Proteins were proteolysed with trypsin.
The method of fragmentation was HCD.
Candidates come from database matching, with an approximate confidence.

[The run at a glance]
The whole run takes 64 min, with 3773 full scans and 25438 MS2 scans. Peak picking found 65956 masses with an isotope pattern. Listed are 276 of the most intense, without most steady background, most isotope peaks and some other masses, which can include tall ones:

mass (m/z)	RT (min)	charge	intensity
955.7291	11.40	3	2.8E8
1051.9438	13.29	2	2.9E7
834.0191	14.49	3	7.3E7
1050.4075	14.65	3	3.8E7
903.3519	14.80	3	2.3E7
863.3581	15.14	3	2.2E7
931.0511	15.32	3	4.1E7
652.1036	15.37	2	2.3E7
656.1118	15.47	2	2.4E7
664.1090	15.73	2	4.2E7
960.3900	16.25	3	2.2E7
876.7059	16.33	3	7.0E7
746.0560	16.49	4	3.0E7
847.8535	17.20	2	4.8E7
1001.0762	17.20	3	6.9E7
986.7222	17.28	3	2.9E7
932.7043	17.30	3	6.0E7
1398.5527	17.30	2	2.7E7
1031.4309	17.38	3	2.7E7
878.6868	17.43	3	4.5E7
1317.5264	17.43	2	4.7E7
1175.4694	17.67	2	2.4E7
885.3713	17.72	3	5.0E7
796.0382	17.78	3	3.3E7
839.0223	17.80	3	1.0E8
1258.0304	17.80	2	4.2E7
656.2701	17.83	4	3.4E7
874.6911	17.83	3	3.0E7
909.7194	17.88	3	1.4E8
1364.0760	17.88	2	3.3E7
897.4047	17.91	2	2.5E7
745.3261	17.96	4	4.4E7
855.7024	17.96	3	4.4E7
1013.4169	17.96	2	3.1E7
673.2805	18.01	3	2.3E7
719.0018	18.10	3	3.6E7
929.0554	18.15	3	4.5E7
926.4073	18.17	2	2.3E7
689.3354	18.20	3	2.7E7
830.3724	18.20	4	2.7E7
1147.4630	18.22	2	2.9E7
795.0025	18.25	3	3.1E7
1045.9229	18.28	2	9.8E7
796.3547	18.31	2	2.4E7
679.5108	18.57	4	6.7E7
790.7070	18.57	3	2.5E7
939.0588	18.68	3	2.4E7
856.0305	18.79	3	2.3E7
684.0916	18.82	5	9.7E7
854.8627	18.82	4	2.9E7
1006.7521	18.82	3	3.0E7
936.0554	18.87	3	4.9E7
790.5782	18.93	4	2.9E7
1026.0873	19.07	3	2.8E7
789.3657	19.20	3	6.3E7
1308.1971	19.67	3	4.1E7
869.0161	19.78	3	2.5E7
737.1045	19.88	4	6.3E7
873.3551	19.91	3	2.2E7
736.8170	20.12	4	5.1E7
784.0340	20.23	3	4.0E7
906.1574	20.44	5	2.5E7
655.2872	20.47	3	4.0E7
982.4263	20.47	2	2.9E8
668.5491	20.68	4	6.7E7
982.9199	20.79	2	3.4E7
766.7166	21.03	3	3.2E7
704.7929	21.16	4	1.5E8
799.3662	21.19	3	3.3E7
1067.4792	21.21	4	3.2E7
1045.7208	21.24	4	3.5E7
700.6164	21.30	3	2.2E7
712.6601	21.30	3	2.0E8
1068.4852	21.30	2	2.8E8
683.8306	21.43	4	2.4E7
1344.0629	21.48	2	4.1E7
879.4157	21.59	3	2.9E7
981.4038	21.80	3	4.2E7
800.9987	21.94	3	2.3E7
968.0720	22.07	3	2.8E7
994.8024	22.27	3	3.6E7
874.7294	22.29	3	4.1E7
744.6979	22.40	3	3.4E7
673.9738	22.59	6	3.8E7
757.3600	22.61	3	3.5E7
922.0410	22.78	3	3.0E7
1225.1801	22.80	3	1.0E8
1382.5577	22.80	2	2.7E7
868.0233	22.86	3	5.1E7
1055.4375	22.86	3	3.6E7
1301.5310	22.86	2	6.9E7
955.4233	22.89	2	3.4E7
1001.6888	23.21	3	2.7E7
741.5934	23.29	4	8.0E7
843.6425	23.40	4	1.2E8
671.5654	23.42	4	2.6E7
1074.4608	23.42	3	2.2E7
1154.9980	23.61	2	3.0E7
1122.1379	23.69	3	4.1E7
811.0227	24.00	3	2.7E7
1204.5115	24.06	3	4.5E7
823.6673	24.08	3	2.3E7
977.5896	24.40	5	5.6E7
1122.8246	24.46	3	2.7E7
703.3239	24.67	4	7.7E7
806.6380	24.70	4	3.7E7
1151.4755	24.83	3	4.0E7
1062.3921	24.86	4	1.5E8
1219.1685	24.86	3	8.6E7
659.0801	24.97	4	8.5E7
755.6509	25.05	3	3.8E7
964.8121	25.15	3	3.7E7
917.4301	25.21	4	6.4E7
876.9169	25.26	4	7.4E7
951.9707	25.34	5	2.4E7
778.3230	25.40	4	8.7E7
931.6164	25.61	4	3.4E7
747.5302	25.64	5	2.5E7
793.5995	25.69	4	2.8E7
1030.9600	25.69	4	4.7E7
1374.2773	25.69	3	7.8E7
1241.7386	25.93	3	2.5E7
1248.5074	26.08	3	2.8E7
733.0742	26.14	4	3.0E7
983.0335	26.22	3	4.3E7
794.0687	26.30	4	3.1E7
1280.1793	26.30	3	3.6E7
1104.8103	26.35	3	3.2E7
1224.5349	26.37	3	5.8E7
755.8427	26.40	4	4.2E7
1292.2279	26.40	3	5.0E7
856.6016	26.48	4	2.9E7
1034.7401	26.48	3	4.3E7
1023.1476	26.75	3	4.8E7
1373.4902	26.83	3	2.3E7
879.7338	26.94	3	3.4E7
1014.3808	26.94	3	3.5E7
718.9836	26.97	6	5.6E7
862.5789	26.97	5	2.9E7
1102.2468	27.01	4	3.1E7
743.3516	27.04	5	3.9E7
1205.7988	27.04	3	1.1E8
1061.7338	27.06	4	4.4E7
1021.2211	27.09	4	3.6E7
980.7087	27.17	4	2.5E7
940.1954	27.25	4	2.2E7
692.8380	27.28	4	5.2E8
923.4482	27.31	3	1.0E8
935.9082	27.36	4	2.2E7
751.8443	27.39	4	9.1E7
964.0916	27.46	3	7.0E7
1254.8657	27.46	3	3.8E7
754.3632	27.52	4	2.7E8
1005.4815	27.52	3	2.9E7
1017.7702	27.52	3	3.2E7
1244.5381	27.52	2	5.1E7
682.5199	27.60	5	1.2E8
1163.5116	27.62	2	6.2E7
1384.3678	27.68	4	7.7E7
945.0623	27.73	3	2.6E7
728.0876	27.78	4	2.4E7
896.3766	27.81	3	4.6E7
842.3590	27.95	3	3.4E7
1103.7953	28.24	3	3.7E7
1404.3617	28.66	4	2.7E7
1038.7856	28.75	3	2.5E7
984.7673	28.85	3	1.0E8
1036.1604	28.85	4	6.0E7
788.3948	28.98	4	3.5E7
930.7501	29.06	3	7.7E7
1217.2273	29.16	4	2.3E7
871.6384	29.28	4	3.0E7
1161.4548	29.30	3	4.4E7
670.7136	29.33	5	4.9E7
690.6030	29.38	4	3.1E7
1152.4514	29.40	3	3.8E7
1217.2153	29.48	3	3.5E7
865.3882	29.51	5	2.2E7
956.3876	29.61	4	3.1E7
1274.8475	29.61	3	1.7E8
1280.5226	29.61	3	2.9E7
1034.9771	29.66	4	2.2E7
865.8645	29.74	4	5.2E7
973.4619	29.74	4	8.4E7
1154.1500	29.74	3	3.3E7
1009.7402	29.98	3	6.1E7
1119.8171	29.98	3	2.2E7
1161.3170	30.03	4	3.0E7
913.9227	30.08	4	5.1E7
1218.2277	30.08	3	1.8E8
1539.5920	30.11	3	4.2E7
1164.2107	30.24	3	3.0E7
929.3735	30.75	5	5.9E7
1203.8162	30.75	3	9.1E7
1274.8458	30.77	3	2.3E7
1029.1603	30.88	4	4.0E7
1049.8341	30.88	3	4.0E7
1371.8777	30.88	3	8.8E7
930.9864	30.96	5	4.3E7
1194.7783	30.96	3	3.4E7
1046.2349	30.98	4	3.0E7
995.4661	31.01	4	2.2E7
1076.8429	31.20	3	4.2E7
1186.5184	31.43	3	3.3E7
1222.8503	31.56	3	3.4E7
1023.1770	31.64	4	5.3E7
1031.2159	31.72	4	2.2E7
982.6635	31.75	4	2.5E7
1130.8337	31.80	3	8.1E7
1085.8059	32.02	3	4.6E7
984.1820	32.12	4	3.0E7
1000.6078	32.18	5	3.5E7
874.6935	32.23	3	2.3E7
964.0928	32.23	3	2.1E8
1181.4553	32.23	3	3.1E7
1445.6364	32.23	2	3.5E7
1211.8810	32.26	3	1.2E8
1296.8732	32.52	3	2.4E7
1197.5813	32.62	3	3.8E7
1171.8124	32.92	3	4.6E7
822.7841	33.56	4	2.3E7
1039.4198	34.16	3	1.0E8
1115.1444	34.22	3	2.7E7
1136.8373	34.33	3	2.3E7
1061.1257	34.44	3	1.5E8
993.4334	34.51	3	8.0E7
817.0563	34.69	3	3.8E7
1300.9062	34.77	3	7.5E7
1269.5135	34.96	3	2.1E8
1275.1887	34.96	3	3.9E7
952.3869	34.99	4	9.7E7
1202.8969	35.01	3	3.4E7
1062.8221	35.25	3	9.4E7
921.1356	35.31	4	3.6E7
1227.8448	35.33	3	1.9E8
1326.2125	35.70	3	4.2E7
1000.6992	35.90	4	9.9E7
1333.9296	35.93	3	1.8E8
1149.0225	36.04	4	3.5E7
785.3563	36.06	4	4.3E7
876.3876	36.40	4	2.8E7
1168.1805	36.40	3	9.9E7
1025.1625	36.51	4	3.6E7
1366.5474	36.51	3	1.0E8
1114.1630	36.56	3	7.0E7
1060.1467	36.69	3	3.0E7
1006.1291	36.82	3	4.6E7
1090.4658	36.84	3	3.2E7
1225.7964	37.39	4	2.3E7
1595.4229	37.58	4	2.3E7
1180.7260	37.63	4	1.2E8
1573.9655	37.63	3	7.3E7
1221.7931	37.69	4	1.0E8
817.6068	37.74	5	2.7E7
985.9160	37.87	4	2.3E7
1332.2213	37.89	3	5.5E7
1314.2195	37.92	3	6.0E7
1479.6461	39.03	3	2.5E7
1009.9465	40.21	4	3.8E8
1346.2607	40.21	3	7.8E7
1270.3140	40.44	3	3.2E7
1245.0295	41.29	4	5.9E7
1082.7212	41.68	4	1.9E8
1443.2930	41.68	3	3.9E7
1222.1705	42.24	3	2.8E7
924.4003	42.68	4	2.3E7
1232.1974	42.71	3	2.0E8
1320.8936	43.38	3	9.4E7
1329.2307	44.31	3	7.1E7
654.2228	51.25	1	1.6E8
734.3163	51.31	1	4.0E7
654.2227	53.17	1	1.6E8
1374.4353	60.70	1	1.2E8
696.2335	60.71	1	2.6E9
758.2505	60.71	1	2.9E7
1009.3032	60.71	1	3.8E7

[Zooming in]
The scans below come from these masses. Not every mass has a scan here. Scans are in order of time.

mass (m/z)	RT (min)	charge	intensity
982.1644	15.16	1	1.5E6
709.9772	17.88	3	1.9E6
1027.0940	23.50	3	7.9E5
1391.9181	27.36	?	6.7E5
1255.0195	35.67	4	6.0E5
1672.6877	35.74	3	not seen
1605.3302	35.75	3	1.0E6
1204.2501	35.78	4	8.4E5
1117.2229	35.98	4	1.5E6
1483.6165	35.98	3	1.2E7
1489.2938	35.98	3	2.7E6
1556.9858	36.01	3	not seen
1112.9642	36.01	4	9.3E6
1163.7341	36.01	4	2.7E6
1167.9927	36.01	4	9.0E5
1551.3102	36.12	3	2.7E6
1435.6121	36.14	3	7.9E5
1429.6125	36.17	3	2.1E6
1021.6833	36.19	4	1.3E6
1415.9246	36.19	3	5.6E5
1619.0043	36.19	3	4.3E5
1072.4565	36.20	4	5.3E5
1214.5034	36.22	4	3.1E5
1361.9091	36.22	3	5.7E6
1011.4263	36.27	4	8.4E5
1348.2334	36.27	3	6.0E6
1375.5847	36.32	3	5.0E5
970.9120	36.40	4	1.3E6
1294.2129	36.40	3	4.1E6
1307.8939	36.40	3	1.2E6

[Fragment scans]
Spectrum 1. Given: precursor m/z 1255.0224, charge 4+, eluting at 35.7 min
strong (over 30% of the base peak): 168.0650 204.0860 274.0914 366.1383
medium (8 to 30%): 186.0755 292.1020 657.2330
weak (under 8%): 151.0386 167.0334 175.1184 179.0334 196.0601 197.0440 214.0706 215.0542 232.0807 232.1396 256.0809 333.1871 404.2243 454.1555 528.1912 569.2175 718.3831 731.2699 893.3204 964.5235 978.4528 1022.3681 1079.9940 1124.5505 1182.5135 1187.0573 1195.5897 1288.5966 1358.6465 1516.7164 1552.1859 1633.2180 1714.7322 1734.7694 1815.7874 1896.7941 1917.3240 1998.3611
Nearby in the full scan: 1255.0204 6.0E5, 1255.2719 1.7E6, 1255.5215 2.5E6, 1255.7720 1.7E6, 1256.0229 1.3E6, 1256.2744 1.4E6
Peak identities: 168.0650: oxonium HexNAc-2H2O, 175.1184: y1, 186.0755: oxonium HexNAc-H2O, 204.0860: oxonium HexNAc, 232.1396: y2, 274.0914: oxonium NeuAc-H2O, 292.1020: oxonium NeuAc, 333.1871: y3, 366.1383: oxonium HexHexNAc, 404.2243: y4, 528.1912: oxonium Hex2HexNAc, 657.2330: oxonium HexHexNAcNeuAc, 718.3831: y7, 964.5235: y9, 978.4528: y18^2, 1124.5505: y10, 1187.0573: Y1^2, 1195.5897: y11, 1288.5966: Y2^2, 1358.6465: y12, 1516.7164: y14
Best match: ITPNNN[Glycan:HexNAc7Hex7NeuAc1]GTYAC[Carbamidomethyl]FVSNLATGR 90%

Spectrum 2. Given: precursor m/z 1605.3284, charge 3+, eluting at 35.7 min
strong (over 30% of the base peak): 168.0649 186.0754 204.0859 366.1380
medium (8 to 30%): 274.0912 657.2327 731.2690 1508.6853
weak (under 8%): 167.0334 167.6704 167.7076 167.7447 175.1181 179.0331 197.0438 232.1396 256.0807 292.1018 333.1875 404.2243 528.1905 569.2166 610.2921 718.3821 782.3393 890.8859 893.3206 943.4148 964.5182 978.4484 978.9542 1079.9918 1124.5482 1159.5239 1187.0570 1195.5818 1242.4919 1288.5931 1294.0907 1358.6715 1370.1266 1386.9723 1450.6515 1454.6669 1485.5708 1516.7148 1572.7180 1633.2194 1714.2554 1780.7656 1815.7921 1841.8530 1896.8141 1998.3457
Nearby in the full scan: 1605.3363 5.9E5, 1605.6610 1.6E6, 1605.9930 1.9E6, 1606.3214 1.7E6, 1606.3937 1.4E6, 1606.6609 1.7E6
Peak identities: 168.0649: oxonium HexNAc-2H2O, 175.1181: y1, 186.0754: oxonium HexNAc-H2O, 204.0859: oxonium HexNAc, 232.1396: y2, 274.0912: oxonium NeuAc-H2O, 292.1018: oxonium NeuAc, 333.1875: y3, 366.1380: oxonium HexHexNAc, 404.2243: y4, 528.1905: oxonium Hex2HexNAc, 657.2327: oxonium HexHexNAcNeuAc, 718.3821: y7, 964.5182: y9, 978.4484: y18^2, 978.9542: y18^2+i, 1124.5482: y10, 1187.0570: Y1^2, 1195.5818: y11, 1288.5931: Y2^2, 1450.6515: Y4^2, 1516.7148: y14
Best match: ITPNNN[Glycan:HexNAc6Hex7NeuAc1]GTYAC[Carbamidomethyl]FVSNLATGR 90%

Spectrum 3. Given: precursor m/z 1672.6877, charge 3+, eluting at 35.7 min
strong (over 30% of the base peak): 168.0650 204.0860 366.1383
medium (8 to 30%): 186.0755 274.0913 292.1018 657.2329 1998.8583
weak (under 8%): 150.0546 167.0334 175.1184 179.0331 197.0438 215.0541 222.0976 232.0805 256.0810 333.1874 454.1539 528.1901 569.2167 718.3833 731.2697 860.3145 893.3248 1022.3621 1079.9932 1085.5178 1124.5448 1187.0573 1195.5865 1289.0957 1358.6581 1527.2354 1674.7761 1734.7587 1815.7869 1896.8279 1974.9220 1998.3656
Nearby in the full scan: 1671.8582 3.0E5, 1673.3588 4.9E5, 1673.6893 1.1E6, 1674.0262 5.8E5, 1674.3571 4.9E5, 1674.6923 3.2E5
Peak identities: 168.0650: oxonium HexNAc-2H2O, 175.1184: y1, 186.0755: oxonium HexNAc-H2O, 204.0860: oxonium HexNAc, 274.0913: oxonium NeuAc-H2O, 292.1018: oxonium NeuAc, 333.1874: y3, 366.1383: oxonium HexHexNAc, 528.1901: oxonium Hex2HexNAc, 657.2329: oxonium HexHexNAcNeuAc, 718.3833: y7, 1085.5178: Y0^2, 1124.5448: y10, 1187.0573: Y1^2, 1195.5865: y11, 1358.6581: y12
Best match: ITPNNNGTYAC[Carbamidomethyl]FVSNLATGR plus an N-glycan near 2846 Da; its composition is open 90%

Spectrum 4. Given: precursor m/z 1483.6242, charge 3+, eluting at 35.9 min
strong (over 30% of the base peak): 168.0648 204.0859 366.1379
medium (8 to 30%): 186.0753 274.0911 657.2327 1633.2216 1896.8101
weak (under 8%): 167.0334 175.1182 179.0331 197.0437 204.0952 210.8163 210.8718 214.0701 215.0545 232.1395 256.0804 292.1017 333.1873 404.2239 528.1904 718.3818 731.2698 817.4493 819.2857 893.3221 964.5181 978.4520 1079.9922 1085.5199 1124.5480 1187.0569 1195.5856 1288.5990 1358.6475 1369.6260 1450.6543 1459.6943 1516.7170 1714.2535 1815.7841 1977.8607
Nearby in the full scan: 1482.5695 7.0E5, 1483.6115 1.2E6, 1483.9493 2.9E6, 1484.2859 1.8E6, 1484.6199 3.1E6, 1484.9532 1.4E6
Peak identities: 168.0648: oxonium HexNAc-2H2O, 175.1182: y1, 186.0753: oxonium HexNAc-H2O, 204.0859: oxonium HexNAc, 232.1395: y2, 274.0911: oxonium NeuAc-H2O, 292.1017: oxonium NeuAc, 333.1873: y3, 366.1379: oxonium HexHexNAc, 404.2239: y4, 528.1904: oxonium Hex2HexNAc, 657.2327: oxonium HexHexNAcNeuAc, 718.3818: y7, 817.4493: y8, 964.5181: y9, 978.4520: y18^2, 1085.5199: Y0^2, 1124.5480: y10, 1187.0569: Y1^2, 1195.5856: y11, 1288.5990: Y2^2, 1358.6475: y12, 1369.6260: Y3^2, 1450.6543: Y4^2, 1459.6943: y13, 1516.7170: y14
Best match: ITPNNN[Glycan:HexNAc5Hex6NeuAc1]GTYAC[Carbamidomethyl]FVSNLATGR 90%

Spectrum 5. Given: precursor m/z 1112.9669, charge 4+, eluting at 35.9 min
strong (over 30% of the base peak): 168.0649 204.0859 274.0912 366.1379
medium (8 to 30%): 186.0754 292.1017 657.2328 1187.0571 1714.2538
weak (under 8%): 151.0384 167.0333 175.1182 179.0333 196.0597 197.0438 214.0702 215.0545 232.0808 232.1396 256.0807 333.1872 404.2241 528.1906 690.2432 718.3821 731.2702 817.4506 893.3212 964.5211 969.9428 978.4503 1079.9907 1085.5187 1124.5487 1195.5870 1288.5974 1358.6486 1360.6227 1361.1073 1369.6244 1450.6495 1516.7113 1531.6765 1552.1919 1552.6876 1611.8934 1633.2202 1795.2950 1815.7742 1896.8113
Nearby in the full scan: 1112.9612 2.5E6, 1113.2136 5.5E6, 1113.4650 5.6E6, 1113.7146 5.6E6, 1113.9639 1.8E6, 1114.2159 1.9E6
Peak identities: 168.0649: oxonium HexNAc-2H2O, 175.1182: y1, 186.0754: oxonium HexNAc-H2O, 204.0859: oxonium HexNAc, 232.1396: y2, 274.0912: oxonium NeuAc-H2O, 292.1017: oxonium NeuAc, 333.1872: y3, 366.1379: oxonium HexHexNAc, 404.2241: y4, 528.1906: oxonium Hex2HexNAc, 657.2328: oxonium HexHexNAcNeuAc, 718.3821: y7, 817.4506: y8, 964.5211: y9, 969.9428: y18-NH3^2, 978.4503: y18^2, 1085.5187: Y0^2, 1124.5487: y10, 1187.0571: Y1^2, 1195.5870: y11, 1288.5974: Y2^2, 1358.6486: y12, 1369.6244: Y3^2, 1450.6495: Y4^2, 1516.7113: y14, 1531.6765: Y5^2
Best match: ITPNNN[Glycan:HexNAc5Hex6NeuAc1]GTYAC[Carbamidomethyl]FVSNLATGR 90%

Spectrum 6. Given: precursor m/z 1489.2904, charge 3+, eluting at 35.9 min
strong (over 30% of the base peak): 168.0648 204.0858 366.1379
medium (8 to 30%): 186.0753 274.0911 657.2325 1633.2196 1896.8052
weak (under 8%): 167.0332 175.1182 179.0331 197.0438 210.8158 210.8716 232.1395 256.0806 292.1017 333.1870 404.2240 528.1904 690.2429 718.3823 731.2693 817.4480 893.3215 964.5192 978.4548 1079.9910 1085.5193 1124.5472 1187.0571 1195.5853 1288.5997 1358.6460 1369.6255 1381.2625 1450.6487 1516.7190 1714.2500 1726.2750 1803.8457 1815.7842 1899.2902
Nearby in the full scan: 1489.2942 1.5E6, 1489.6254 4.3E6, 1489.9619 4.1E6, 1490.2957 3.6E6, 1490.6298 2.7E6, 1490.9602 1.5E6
Peak identities: 168.0648: oxonium HexNAc-2H2O, 175.1182: y1, 186.0753: oxonium HexNAc-H2O, 204.0858: oxonium HexNAc, 232.1395: y2, 333.1870: y3, 366.1379: oxonium HexHexNAc, 404.2240: y4, 528.1904: oxonium Hex2HexNAc, 718.3823: y7, 817.4480: y8, 964.5192: y9, 978.4548: y18^2, 1085.5193: Y0^2, 1124.5472: y10, 1187.0571: Y1^2, 1195.5853: y11, 1288.5997: Y2^2, 1358.6460: y12, 1369.6255: Y3^2, 1450.6487: Y4^2, 1516.7190: y14
Best match: ITPNNNGTYAC[Carbamidomethyl]FVSNLATGR, glycosylated (about 2296 Da of glycan, composition uncertain) 90%

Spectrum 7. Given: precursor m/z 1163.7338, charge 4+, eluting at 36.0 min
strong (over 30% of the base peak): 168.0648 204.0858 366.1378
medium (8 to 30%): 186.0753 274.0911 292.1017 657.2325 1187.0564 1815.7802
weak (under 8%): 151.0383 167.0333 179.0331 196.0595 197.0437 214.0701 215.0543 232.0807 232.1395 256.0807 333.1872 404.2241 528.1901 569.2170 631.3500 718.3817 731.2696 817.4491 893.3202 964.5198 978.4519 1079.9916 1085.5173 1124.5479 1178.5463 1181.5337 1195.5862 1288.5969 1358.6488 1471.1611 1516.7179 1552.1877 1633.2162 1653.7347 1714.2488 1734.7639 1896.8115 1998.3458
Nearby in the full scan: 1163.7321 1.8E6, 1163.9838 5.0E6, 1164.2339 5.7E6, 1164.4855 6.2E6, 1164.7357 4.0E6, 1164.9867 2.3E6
Peak identities: 168.0648: oxonium HexNAc-2H2O, 186.0753: oxonium HexNAc-H2O, 204.0858: oxonium HexNAc, 232.1395: y2, 274.0911: oxonium NeuAc-H2O, 292.1017: oxonium NeuAc, 333.1872: y3, 366.1378: oxonium HexHexNAc, 404.2241: y4, 528.1901: oxonium Hex2HexNAc, 631.3500: y6, 657.2325: oxonium HexHexNAcNeuAc, 718.3817: y7, 817.4491: y8, 964.5198: y9, 978.4519: y18^2, 1085.5173: Y0^2, 1124.5479: y10, 1187.0564: Y1^2, 1195.5862: y11, 1288.5969: Y2^2, 1358.6488: y12, 1516.7179: y14, 1653.7347: b15
Best match: ITPNNN[Glycan:HexNAc6Hex6NeuAc1]GTYAC[Carbamidomethyl]FVSNLATGR 90%

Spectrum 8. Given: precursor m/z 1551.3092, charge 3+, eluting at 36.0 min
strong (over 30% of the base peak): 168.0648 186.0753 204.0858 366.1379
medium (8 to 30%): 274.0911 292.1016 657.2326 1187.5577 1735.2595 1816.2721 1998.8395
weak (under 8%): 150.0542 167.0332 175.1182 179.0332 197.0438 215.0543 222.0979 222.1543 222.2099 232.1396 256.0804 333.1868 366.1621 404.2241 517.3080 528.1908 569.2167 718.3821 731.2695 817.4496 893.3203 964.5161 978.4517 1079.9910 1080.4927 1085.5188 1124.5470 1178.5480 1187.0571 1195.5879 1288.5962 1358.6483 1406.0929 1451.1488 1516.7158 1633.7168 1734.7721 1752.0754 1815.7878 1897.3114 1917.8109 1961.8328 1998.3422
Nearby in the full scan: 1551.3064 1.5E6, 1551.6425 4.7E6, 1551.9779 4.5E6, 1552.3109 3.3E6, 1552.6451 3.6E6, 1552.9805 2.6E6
Peak identities: 168.0648: oxonium HexNAc-2H2O, 175.1182: y1, 186.0753: oxonium HexNAc-H2O, 204.0858: oxonium HexNAc, 232.1396: y2, 274.0911: oxonium NeuAc-H2O, 292.1016: oxonium NeuAc, 333.1868: y3, 366.1379: oxonium HexHexNAc, 404.2241: y4, 517.3080: y5, 528.1908: oxonium Hex2HexNAc, 657.2326: oxonium HexHexNAcNeuAc, 718.3821: y7, 817.4496: y8, 964.5161: y9, 978.4517: y18^2, 1085.5188: Y0^2, 1124.5470: y10, 1178.5480: y11-NH3, 1187.0571: Y1^2, 1187.5577: Y1^2+i, 1195.5879: y11, 1288.5962: Y2^2, 1358.6483: y12, 1516.7158: y14
Best match: ITPNNN[Glycan:HexNAc6Hex6NeuAc1]GTYAC[Carbamidomethyl]FVSNLATGR 90%

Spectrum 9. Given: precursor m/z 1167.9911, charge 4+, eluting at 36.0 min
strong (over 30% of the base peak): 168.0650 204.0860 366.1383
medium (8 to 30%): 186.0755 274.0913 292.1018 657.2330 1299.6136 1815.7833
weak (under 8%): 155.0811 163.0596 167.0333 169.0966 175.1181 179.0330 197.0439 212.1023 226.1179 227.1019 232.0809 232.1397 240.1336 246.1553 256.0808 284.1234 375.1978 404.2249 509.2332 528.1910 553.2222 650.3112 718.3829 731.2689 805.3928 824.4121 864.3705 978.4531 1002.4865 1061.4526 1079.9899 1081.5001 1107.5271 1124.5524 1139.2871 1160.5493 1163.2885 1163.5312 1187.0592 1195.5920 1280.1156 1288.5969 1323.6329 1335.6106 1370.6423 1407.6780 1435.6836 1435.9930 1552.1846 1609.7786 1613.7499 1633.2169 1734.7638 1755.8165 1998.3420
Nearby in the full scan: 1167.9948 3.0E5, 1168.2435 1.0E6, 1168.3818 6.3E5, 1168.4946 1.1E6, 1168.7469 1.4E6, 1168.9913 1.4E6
Peak identities: 168.0650: oxonium HexNAc-2H2O, 175.1181: y1, 186.0755: oxonium HexNAc-H2O, 204.0860: oxonium HexNAc, 212.1023: PN internal, 232.1397: y2, 366.1383: oxonium HexHexNAc, 404.2249: y4, 528.1910: oxonium Hex2HexNAc, 718.3829: y7, 978.4531: y18^2, 1107.5271: y10-NH3, 1124.5524: y10, 1187.0592: Y1^2, 1195.5920: y11, 1288.5969: Y2^2, 1613.7499: y15-NH3
Best match: ITPNNNGTYAC[Carbamidomethyl]FVSNLATGR, glycosylated (about 2499 Da of glycan, composition uncertain) 90%

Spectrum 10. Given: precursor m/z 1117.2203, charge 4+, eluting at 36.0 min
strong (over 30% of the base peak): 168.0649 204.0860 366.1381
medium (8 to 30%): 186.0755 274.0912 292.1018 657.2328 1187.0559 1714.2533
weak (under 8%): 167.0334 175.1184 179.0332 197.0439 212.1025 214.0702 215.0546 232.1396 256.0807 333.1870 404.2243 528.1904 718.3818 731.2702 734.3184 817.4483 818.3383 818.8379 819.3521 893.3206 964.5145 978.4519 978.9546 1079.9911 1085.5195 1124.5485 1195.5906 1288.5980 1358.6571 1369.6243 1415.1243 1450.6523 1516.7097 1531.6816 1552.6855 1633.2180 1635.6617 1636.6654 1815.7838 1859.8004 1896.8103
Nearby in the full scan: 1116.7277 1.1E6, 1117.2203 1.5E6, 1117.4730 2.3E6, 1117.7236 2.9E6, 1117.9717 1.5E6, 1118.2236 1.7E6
Peak identities: 168.0649: oxonium HexNAc-2H2O, 175.1184: y1, 186.0755: oxonium HexNAc-H2O, 204.0860: oxonium HexNAc, 212.1025: PN internal, 232.1396: y2, 333.1870: y3, 366.1381: oxonium HexHexNAc, 404.2243: y4, 528.1904: oxonium Hex2HexNAc, 718.3818: y7, 817.4483: y8, 964.5145: y9, 978.4519: y18^2, 978.9546: y18^2+i, 1085.5195: Y0^2, 1124.5485: y10, 1187.0559: Y1^2, 1195.5906: y11, 1288.5980: Y2^2, 1358.6571: y12, 1369.6243: Y3^2, 1450.6523: Y4^2, 1516.7097: y14, 1531.6816: Y5^2
Best match: ITPNNNGTYAC[Carbamidomethyl]FVSNLATGR carrying about 2296 Da of N-glycan of unsettled composition 90%

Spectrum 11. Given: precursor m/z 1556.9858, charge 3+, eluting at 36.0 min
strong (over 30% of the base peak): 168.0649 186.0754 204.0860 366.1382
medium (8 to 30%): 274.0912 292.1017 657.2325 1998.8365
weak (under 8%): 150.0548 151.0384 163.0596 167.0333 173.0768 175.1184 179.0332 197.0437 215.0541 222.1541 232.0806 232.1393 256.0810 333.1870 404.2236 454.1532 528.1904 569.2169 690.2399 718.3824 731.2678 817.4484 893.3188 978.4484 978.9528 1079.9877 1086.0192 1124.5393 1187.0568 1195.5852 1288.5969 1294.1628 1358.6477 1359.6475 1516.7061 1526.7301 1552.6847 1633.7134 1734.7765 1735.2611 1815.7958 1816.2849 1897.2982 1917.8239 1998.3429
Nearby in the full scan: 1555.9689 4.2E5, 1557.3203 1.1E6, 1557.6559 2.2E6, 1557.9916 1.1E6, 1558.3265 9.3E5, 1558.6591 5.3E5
Peak identities: 168.0649: oxonium HexNAc-2H2O, 175.1184: y1, 186.0754: oxonium HexNAc-H2O, 204.0860: oxonium HexNAc, 232.1393: y2, 333.1870: y3, 366.1382: oxonium HexHexNAc, 404.2236: y4, 528.1904: oxonium Hex2HexNAc, 718.3824: y7, 817.4484: y8, 978.4484: y18^2, 978.9528: y18^2+i, 1124.5393: y10, 1187.0568: Y1^2, 1195.5852: y11, 1288.5969: Y2^2, 1358.6477: y12, 1359.6475: y12+i, 1516.7061: y14
Best match: ITPNNNGTYAC[Carbamidomethyl]FVSNLATGR with an N-glycan of about 2499 Da, composition not settled 90%

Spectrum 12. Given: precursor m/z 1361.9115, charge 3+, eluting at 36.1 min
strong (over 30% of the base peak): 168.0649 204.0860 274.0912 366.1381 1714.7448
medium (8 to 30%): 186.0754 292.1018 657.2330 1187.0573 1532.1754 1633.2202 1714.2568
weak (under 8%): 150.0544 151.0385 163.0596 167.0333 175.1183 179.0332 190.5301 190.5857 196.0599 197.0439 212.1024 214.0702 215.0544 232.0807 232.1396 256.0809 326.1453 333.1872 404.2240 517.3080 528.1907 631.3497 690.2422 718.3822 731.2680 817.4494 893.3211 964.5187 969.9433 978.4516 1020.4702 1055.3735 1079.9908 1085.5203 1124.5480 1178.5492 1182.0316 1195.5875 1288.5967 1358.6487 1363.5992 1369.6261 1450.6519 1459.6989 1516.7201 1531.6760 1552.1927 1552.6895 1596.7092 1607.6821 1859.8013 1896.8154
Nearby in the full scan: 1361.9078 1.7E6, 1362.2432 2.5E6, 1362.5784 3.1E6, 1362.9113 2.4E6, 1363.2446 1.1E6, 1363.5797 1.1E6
Peak identities: 168.0649: oxonium HexNAc-2H2O, 175.1183: y1, 186.0754: oxonium HexNAc-H2O, 204.0860: oxonium HexNAc, 212.1024: PN internal, 232.1396: y2, 274.0912: oxonium NeuAc-H2O, 292.1018: oxonium NeuAc, 326.1453: PNN internal, 333.1872: y3, 366.1381: oxonium HexHexNAc, 404.2240: y4, 517.3080: y5, 528.1907: oxonium Hex2HexNAc, 631.3497: y6, 657.2330: oxonium HexHexNAcNeuAc, 718.3822: y7, 817.4494: y8, 964.5187: y9, 969.9433: y18-NH3^2, 978.4516: y18^2, 1020.4702: y19-NH3^2, 1085.5203: Y0^2, 1124.5480: y10, 1178.5492: y11-NH3, 1187.0573: Y1^2, 1195.5875: y11, 1288.5967: Y2^2, 1358.6487: y12, 1369.6261: Y3^2, 1450.6519: Y4^2, 1459.6989: y13, 1516.7201: y14, 1531.6760: Y5^2, 1532.1754: Y5^2+i
Best match: ITPNNN[Glycan:HexNAc4Hex5NeuAc1]GTYAC[Carbamidomethyl]FVSNLATGR 90%

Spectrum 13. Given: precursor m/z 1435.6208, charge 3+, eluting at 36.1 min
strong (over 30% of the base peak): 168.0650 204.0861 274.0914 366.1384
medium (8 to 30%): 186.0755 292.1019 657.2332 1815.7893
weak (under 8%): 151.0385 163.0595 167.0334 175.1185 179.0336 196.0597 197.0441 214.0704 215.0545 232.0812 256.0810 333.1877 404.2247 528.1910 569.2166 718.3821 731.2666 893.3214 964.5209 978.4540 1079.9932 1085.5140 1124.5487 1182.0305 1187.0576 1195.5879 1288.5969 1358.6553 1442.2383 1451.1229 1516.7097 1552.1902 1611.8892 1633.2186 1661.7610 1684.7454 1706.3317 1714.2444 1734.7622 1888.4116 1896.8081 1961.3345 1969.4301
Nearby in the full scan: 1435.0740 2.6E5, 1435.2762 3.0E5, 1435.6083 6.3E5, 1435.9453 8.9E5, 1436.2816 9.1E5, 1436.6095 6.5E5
Peak identities: 168.0650: oxonium HexNAc-2H2O, 175.1185: y1, 186.0755: oxonium HexNAc-H2O, 204.0861: oxonium HexNAc, 333.1877: y3, 366.1384: oxonium HexHexNAc, 404.2247: y4, 528.1910: oxonium Hex2HexNAc, 718.3821: y7, 964.5209: y9, 978.4540: y18^2, 1085.5140: Y0^2, 1124.5487: y10, 1187.0576: Y1^2, 1195.5879: y11, 1288.5969: Y2^2, 1358.6553: y12, 1516.7097: y14
Best match: ITPNNNGTYAC[Carbamidomethyl]FVSNLATGR with an N-glycan of about 2134 Da, composition not settled, taking the precursor as the M+1 isotope peak 90%

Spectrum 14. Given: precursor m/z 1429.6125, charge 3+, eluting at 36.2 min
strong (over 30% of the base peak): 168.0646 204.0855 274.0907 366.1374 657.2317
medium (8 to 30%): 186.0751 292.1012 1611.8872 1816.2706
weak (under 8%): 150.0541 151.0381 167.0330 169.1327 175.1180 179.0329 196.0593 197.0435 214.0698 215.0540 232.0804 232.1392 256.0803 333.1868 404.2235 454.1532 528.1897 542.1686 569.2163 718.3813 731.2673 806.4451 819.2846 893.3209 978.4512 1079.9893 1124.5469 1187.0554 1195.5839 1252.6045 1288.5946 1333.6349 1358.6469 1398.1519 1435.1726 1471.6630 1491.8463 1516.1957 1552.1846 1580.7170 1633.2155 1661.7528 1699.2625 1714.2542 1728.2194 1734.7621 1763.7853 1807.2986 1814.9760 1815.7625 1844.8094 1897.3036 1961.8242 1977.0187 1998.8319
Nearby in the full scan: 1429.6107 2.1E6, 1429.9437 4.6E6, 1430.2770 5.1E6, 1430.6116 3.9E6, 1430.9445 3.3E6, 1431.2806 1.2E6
Peak identities: 168.0646: oxonium HexNAc-2H2O, 175.1180: y1, 186.0751: oxonium HexNAc-H2O, 204.0855: oxonium HexNAc, 232.1392: y2, 274.0907: oxonium NeuAc-H2O, 292.1012: oxonium NeuAc, 333.1868: y3, 366.1374: oxonium HexHexNAc, 404.2235: y4, 528.1897: oxonium Hex2HexNAc, 657.2317: oxonium HexHexNAcNeuAc, 718.3813: y7, 978.4512: y18^2, 1124.5469: y10, 1187.0554: Y1^2, 1195.5839: y11, 1288.5946: Y2^2, 1358.6469: y12
Best match: ITPNNNGTYAC[Carbamidomethyl]FVSNLATGR with an N-glycan of about 2117 Da, composition not settled 90%

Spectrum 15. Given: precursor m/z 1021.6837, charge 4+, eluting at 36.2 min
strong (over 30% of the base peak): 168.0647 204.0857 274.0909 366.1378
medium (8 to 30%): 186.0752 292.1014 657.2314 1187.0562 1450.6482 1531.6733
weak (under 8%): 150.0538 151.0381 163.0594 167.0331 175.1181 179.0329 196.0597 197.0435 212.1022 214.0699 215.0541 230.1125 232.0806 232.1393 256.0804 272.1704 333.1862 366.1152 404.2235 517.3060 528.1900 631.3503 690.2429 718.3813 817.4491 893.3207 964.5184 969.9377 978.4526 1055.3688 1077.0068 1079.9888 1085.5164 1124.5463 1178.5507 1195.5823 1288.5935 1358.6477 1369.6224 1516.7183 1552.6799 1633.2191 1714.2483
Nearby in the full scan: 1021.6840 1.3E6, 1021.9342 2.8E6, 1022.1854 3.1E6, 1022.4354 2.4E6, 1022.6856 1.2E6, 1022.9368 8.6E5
Peak identities: 168.0647: oxonium HexNAc-2H2O, 175.1181: y1, 186.0752: oxonium HexNAc-H2O, 204.0857: oxonium HexNAc, 212.1022: PN internal, 230.1125: ATG internal, 232.1393: y2, 274.0909: oxonium NeuAc-H2O, 292.1014: oxonium NeuAc, 333.1862: y3, 366.1378: oxonium HexHexNAc, 404.2235: y4, 517.3060: y5, 528.1900: oxonium Hex2HexNAc, 631.3503: y6, 657.2314: oxonium HexHexNAcNeuAc, 718.3813: y7, 817.4491: y8, 964.5184: y9, 969.9377: y18-NH3^2, 978.4526: y18^2, 1085.5164: Y0^2, 1124.5463: y10, 1178.5507: y11-NH3, 1187.0562: Y1^2, 1195.5823: y11, 1288.5935: Y2^2, 1358.6477: y12, 1369.6224: Y3^2, 1450.6482: Y4^2, 1516.7183: y14, 1531.6733: Y5^2
Best match: ITPNNN[Glycan:HexNAc4Hex5NeuAc1]GTYAC[Carbamidomethyl]FVSNLATGR 90%

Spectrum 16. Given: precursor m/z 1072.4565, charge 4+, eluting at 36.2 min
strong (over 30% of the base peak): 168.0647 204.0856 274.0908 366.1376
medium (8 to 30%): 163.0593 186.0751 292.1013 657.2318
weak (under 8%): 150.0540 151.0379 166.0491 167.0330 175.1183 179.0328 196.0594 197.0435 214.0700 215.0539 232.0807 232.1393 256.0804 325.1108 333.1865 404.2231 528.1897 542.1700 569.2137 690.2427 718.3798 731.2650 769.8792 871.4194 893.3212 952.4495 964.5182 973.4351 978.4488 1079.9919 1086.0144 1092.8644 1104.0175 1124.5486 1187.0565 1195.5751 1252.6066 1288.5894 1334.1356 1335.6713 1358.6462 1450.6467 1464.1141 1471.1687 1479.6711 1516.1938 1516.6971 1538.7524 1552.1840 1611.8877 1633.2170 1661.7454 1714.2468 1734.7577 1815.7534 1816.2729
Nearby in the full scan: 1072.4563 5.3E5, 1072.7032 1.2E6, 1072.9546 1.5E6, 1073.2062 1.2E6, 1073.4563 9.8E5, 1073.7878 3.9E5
Peak identities: 168.0647: oxonium HexNAc-2H2O, 175.1183: y1, 186.0751: oxonium HexNAc-H2O, 204.0856: oxonium HexNAc, 232.1393: y2, 274.0908: oxonium NeuAc-H2O, 292.1013: oxonium NeuAc, 333.1865: y3, 366.1376: oxonium HexHexNAc, 404.2231: y4, 528.1897: oxonium Hex2HexNAc, 657.2318: oxonium HexHexNAcNeuAc, 718.3798: y7, 964.5182: y9, 978.4488: y18^2, 1124.5486: y10, 1187.0565: Y1^2, 1195.5751: y11, 1288.5894: Y2^2, 1358.6462: y12, 1450.6467: Y4^2
Best match: ITPNNN[Glycan:HexNAc5Hex5NeuAc1]GTYAC[Carbamidomethyl]FVSNLATGR 90%

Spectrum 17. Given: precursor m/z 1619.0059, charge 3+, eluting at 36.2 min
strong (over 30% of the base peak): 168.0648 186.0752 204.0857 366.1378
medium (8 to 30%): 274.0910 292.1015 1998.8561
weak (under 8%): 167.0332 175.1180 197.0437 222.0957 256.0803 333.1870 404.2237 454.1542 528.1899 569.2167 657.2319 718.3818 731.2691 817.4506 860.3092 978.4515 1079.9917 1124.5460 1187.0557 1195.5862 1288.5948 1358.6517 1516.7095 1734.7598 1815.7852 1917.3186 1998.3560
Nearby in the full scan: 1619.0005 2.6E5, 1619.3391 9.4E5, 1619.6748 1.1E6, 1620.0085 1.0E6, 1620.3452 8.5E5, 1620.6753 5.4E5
Peak identities: 168.0648: oxonium HexNAc-2H2O, 175.1180: y1, 186.0752: oxonium HexNAc-H2O, 204.0857: oxonium HexNAc, 274.0910: oxonium NeuAc-H2O, 292.1015: oxonium NeuAc, 333.1870: y3, 366.1378: oxonium HexHexNAc, 404.2237: y4, 528.1899: oxonium Hex2HexNAc, 657.2319: oxonium HexHexNAcNeuAc, 718.3818: y7, 817.4506: y8, 978.4515: y18^2, 1124.5460: y10, 1187.0557: Y1^2, 1195.5862: y11, 1288.5948: Y2^2, 1358.6517: y12, 1516.7095: y14
Best match: ITPNNN[Glycan:HexNAc7Hex6NeuAc1]GTYAC[Carbamidomethyl]FVSNLATGR 90%

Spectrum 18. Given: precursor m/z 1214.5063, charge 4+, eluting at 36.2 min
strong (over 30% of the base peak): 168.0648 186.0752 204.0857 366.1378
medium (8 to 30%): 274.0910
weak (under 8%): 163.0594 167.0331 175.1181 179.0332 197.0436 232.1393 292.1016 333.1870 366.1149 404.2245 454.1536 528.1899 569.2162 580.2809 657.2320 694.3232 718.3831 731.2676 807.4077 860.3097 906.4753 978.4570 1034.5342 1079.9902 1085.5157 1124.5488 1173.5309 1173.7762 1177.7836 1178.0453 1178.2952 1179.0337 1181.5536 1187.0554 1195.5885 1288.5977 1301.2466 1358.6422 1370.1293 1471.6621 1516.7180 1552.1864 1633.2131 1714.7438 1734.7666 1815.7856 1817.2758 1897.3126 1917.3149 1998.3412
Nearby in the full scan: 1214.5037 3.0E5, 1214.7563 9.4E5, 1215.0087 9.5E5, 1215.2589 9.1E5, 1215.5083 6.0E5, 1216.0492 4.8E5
Peak identities: 168.0648: oxonium HexNAc-2H2O, 175.1181: y1, 186.0752: oxonium HexNAc-H2O, 204.0857: oxonium HexNAc, 232.1393: y2, 274.0910: oxonium NeuAc-H2O, 292.1016: oxonium NeuAc, 333.1870: y3, 366.1378: oxonium HexHexNAc, 404.2245: y4, 528.1899: oxonium Hex2HexNAc, 657.2320: oxonium HexHexNAcNeuAc, 718.3831: y7, 978.4570: y18^2, 1085.5157: Y0^2, 1124.5488: y10, 1187.0554: Y1^2, 1195.5885: y11, 1288.5977: Y2^2, 1358.6422: y12, 1516.7180: y14
Best match: ITPNNN[Glycan:HexNAc7Hex6NeuAc1]GTYAC[Carbamidomethyl]FVSNLATGR 90%

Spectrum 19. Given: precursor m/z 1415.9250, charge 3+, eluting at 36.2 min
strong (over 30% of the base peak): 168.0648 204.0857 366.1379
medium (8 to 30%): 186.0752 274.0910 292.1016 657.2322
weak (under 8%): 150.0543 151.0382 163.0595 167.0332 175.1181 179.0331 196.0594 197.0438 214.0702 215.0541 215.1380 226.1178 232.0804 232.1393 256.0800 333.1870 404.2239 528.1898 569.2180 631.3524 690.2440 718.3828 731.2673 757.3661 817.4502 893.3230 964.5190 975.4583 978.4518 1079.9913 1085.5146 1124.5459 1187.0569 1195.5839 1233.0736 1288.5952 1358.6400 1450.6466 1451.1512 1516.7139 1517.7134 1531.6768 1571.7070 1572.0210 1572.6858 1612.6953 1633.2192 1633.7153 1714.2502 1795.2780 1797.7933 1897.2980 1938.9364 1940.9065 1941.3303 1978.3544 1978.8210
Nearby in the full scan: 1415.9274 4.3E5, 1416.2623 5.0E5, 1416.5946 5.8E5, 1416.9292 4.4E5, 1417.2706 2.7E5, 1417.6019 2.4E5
Peak identities: 168.0648: oxonium HexNAc-2H2O, 175.1181: y1, 186.0752: oxonium HexNAc-H2O, 204.0857: oxonium HexNAc, 215.1380: b2, 232.1393: y2, 274.0910: oxonium NeuAc-H2O, 292.1016: oxonium NeuAc, 333.1870: y3, 366.1379: oxonium HexHexNAc, 404.2239: y4, 528.1898: oxonium Hex2HexNAc, 631.3524: y6, 657.2322: oxonium HexHexNAcNeuAc, 718.3828: y7, 817.4502: y8, 964.5190: y9, 975.4583: b9, 978.4518: y18^2, 1085.5146: Y0^2, 1124.5459: y10, 1187.0569: Y1^2, 1195.5839: y11, 1288.5952: Y2^2, 1358.6400: y12, 1450.6466: Y4^2, 1451.1512: Y4^2+i, 1516.7139: y14, 1517.7134: y14+i, 1531.6768: Y5^2
Best match: ITPNNN[Glycan:HexNAc4Hex6NeuAc1]GTYAC[Carbamidomethyl]FVSNLATGR 90%

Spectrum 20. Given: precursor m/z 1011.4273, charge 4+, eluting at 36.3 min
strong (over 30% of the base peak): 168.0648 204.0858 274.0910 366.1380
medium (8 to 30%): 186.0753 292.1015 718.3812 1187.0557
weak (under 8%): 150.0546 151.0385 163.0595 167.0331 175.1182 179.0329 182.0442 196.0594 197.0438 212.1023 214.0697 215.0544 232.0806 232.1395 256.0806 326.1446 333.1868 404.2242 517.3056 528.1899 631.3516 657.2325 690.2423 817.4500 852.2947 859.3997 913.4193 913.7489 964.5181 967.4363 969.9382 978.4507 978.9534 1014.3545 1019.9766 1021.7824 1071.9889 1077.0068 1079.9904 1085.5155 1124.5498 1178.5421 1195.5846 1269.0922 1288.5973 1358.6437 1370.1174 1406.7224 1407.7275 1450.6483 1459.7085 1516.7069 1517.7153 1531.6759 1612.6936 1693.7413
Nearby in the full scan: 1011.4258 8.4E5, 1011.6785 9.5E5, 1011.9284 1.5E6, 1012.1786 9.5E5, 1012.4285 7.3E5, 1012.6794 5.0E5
Peak identities: 168.0648: oxonium HexNAc-2H2O, 175.1182: y1, 186.0753: oxonium HexNAc-H2O, 204.0858: oxonium HexNAc, 212.1023: PN internal, 232.1395: y2, 274.0910: oxonium NeuAc-H2O, 292.1015: oxonium NeuAc, 326.1446: PNN internal, 333.1868: y3, 366.1380: oxonium HexHexNAc, 404.2242: y4, 517.3056: y5, 528.1899: oxonium Hex2HexNAc, 631.3516: y6, 657.2325: oxonium HexHexNAcNeuAc, 718.3812: y7, 817.4500: y8, 859.3997: Y2^3, 913.4193: Y3^3, 913.7489: Y3^3+i, 964.5181: y9, 967.4363: Y4^3, 969.9382: y18-NH3^2, 978.4507: y18^2, 978.9534: y18^2+i, 1019.9766: y19-H2O^2, 1085.5155: Y0^2, 1124.5498: y10, 1187.0557: Y1^2, 1195.5846: y11, 1288.5973: Y2^2, 1358.6437: y12, 1450.6483: Y4^2, 1516.7069: y14, 1517.7153: y14+i, 1531.6759: Y5^2
Best match: ITPNNN[Glycan:HexNAc3Hex6NeuAc1]GTYAC[Carbamidomethyl]FVSNLATGR 90%

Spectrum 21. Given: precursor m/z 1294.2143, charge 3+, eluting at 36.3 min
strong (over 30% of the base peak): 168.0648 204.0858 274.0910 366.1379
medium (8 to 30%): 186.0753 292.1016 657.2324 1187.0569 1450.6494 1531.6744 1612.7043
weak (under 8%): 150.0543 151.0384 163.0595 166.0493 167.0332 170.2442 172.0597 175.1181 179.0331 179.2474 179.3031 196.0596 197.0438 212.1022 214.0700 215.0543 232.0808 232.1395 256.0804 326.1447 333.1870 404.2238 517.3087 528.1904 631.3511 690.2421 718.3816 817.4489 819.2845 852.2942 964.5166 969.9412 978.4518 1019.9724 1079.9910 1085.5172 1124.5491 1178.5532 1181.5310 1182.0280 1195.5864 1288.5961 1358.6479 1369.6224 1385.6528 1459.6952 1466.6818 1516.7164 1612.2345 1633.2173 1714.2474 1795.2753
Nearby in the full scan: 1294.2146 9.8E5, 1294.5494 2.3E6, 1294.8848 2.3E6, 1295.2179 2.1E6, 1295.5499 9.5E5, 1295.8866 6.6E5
Peak identities: 168.0648: oxonium HexNAc-2H2O, 175.1181: y1, 186.0753: oxonium HexNAc-H2O, 204.0858: oxonium HexNAc, 212.1022: PN internal, 232.1395: y2, 274.0910: oxonium NeuAc-H2O, 292.1016: oxonium NeuAc, 326.1447: PNN internal, 333.1870: y3, 366.1379: oxonium HexHexNAc, 404.2238: y4, 517.3087: y5, 528.1904: oxonium Hex2HexNAc, 631.3511: y6, 657.2324: oxonium HexHexNAcNeuAc, 718.3816: y7, 817.4489: y8, 964.5166: y9, 969.9412: y18-NH3^2, 978.4518: y18^2, 1019.9724: y19-H2O^2, 1085.5172: Y0^2, 1124.5491: y10, 1178.5532: y11-NH3, 1187.0569: Y1^2, 1195.5864: y11, 1288.5961: Y2^2, 1358.6479: y12, 1369.6224: Y3^2, 1450.6494: Y4^2, 1459.6952: y13, 1516.7164: y14, 1531.6744: Y5^2
Best match: ITPNNN[Glycan:HexNAc3Hex5NeuAc1]GTYAC[Carbamidomethyl]FVSNLATGR 90%

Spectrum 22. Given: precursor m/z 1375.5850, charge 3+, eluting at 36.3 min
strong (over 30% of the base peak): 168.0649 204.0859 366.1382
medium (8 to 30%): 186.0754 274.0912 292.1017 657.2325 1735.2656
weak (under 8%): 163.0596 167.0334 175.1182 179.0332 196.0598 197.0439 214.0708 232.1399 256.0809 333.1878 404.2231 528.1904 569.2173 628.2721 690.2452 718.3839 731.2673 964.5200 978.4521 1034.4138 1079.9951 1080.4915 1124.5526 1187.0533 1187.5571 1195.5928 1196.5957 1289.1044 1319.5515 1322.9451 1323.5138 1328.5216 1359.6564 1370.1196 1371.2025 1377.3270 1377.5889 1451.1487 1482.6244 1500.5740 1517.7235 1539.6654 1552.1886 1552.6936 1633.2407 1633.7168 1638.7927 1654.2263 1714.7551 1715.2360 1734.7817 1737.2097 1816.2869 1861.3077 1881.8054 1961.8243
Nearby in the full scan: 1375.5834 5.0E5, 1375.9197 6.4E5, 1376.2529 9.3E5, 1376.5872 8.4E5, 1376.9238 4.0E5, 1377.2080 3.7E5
Peak identities: none made
Best match: unknown

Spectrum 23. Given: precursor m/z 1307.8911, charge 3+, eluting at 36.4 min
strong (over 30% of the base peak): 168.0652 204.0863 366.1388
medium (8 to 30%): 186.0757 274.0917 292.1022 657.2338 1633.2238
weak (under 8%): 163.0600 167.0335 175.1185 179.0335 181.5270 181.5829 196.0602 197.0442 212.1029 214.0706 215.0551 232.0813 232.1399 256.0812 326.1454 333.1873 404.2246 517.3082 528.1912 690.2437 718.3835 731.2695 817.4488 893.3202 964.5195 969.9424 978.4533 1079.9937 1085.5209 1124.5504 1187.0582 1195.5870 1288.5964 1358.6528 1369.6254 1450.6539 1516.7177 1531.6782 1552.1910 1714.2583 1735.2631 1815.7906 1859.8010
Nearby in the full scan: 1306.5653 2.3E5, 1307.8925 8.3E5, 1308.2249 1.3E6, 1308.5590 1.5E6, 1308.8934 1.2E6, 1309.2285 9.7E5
Peak identities: 168.0652: oxonium HexNAc-2H2O, 175.1185: y1, 186.0757: oxonium HexNAc-H2O, 204.0863: oxonium HexNAc, 212.1029: PN internal, 232.1399: y2, 274.0917: oxonium NeuAc-H2O, 292.1022: oxonium NeuAc, 326.1454: PNN internal, 333.1873: y3, 366.1388: oxonium HexHexNAc, 404.2246: y4, 517.3082: y5, 528.1912: oxonium Hex2HexNAc, 657.2338: oxonium HexHexNAcNeuAc, 718.3835: y7, 817.4488: y8, 964.5195: y9, 969.9424: y18-NH3^2, 978.4533: y18^2, 1085.5209: Y0^2, 1124.5504: y10, 1187.0582: Y1^2, 1195.5870: y11, 1288.5964: Y2^2, 1358.6528: y12, 1369.6254: Y3^2, 1450.6539: Y4^2, 1516.7177: y14, 1531.6782: Y5^2
Best match: ITPNNN[Glycan:HexNAc4Hex4NeuAc1]GTYAC[Carbamidomethyl]FVSNLATGR 90%

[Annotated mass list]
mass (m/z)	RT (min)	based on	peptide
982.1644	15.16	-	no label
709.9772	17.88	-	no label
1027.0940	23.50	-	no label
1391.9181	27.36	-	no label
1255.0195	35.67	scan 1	ITPNNN[Glycan:HexNAc7Hex7NeuAc1]GTYAC[Carbamidomethyl]FVSNLATGR
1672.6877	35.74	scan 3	ITPNNNGTYAC[Carbamidomethyl]FVSNLATGR, glycosylated (about 2846 Da of glycan, composition uncertain)
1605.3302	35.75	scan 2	ITPNNN[Glycan:HexNAc6Hex7NeuAc1]GTYAC[Carbamidomethyl]FVSNLATGR
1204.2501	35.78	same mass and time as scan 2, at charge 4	ITPNNN[Glycan:HexNAc6Hex7NeuAc1]GTYAC[Carbamidomethyl]FVSNLATGR
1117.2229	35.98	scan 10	ITPNNNGTYAC[Carbamidomethyl]FVSNLATGR plus an N-glycan near 2296 Da; its composition is open
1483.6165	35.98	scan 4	ITPNNN[Glycan:HexNAc5Hex6NeuAc1]GTYAC[Carbamidomethyl]FVSNLATGR
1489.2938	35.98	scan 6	ITPNNNGTYAC[Carbamidomethyl]FVSNLATGR, glycosylated (about 2296 Da of glycan, composition uncertain)
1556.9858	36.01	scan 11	ITPNNNGTYAC[Carbamidomethyl]FVSNLATGR carrying about 2499 Da of N-glycan of unsettled composition
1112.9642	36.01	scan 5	ITPNNN[Glycan:HexNAc5Hex6NeuAc1]GTYAC[Carbamidomethyl]FVSNLATGR
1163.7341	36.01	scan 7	ITPNNN[Glycan:HexNAc6Hex6NeuAc1]GTYAC[Carbamidomethyl]FVSNLATGR
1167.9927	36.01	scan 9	ITPNNNGTYAC[Carbamidomethyl]FVSNLATGR carrying about 2499 Da of N-glycan of unsettled composition
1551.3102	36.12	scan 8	ITPNNN[Glycan:HexNAc6Hex6NeuAc1]GTYAC[Carbamidomethyl]FVSNLATGR
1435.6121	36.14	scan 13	ITPNNNGTYAC[Carbamidomethyl]FVSNLATGR carrying about 2134 Da of N-glycan of unsettled composition, taking the precursor as the M+1 isotope peak
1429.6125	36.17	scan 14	ITPNNNGTYAC[Carbamidomethyl]FVSNLATGR, glycosylated (about 2117 Da of glycan, composition uncertain)
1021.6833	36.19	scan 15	ITPNNN[Glycan:HexNAc4Hex5NeuAc1]GTYAC[Carbamidomethyl]FVSNLATGR
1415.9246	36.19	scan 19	ITPNNN[Glycan:HexNAc4Hex6NeuAc1]GTYAC[Carbamidomethyl]FVSNLATGR
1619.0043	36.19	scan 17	ITPNNN[Glycan:HexNAc7Hex6NeuAc1]GTYAC[Carbamidomethyl]FVSNLATGR
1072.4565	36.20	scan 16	ITPNNN[Glycan:HexNAc5Hex5NeuAc1]GTYAC[Carbamidomethyl]FVSNLATGR
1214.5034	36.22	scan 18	ITPNNN[Glycan:HexNAc7Hex6NeuAc1]GTYAC[Carbamidomethyl]FVSNLATGR
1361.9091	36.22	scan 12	ITPNNN[Glycan:HexNAc4Hex5NeuAc1]GTYAC[Carbamidomethyl]FVSNLATGR
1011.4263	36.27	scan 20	ITPNNN[Glycan:HexNAc3Hex6NeuAc1]GTYAC[Carbamidomethyl]FVSNLATGR
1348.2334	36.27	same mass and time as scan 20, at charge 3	ITPNNN[Glycan:HexNAc3Hex6NeuAc1]GTYAC[Carbamidomethyl]FVSNLATGR
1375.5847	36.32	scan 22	no label
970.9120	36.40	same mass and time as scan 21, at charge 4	ITPNNN[Glycan:HexNAc3Hex5NeuAc1]GTYAC[Carbamidomethyl]FVSNLATGR
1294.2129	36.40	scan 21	ITPNNN[Glycan:HexNAc3Hex5NeuAc1]GTYAC[Carbamidomethyl]FVSNLATGR
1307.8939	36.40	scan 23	ITPNNN[Glycan:HexNAc4Hex4NeuAc1]GTYAC[Carbamidomethyl]FVSNLATGR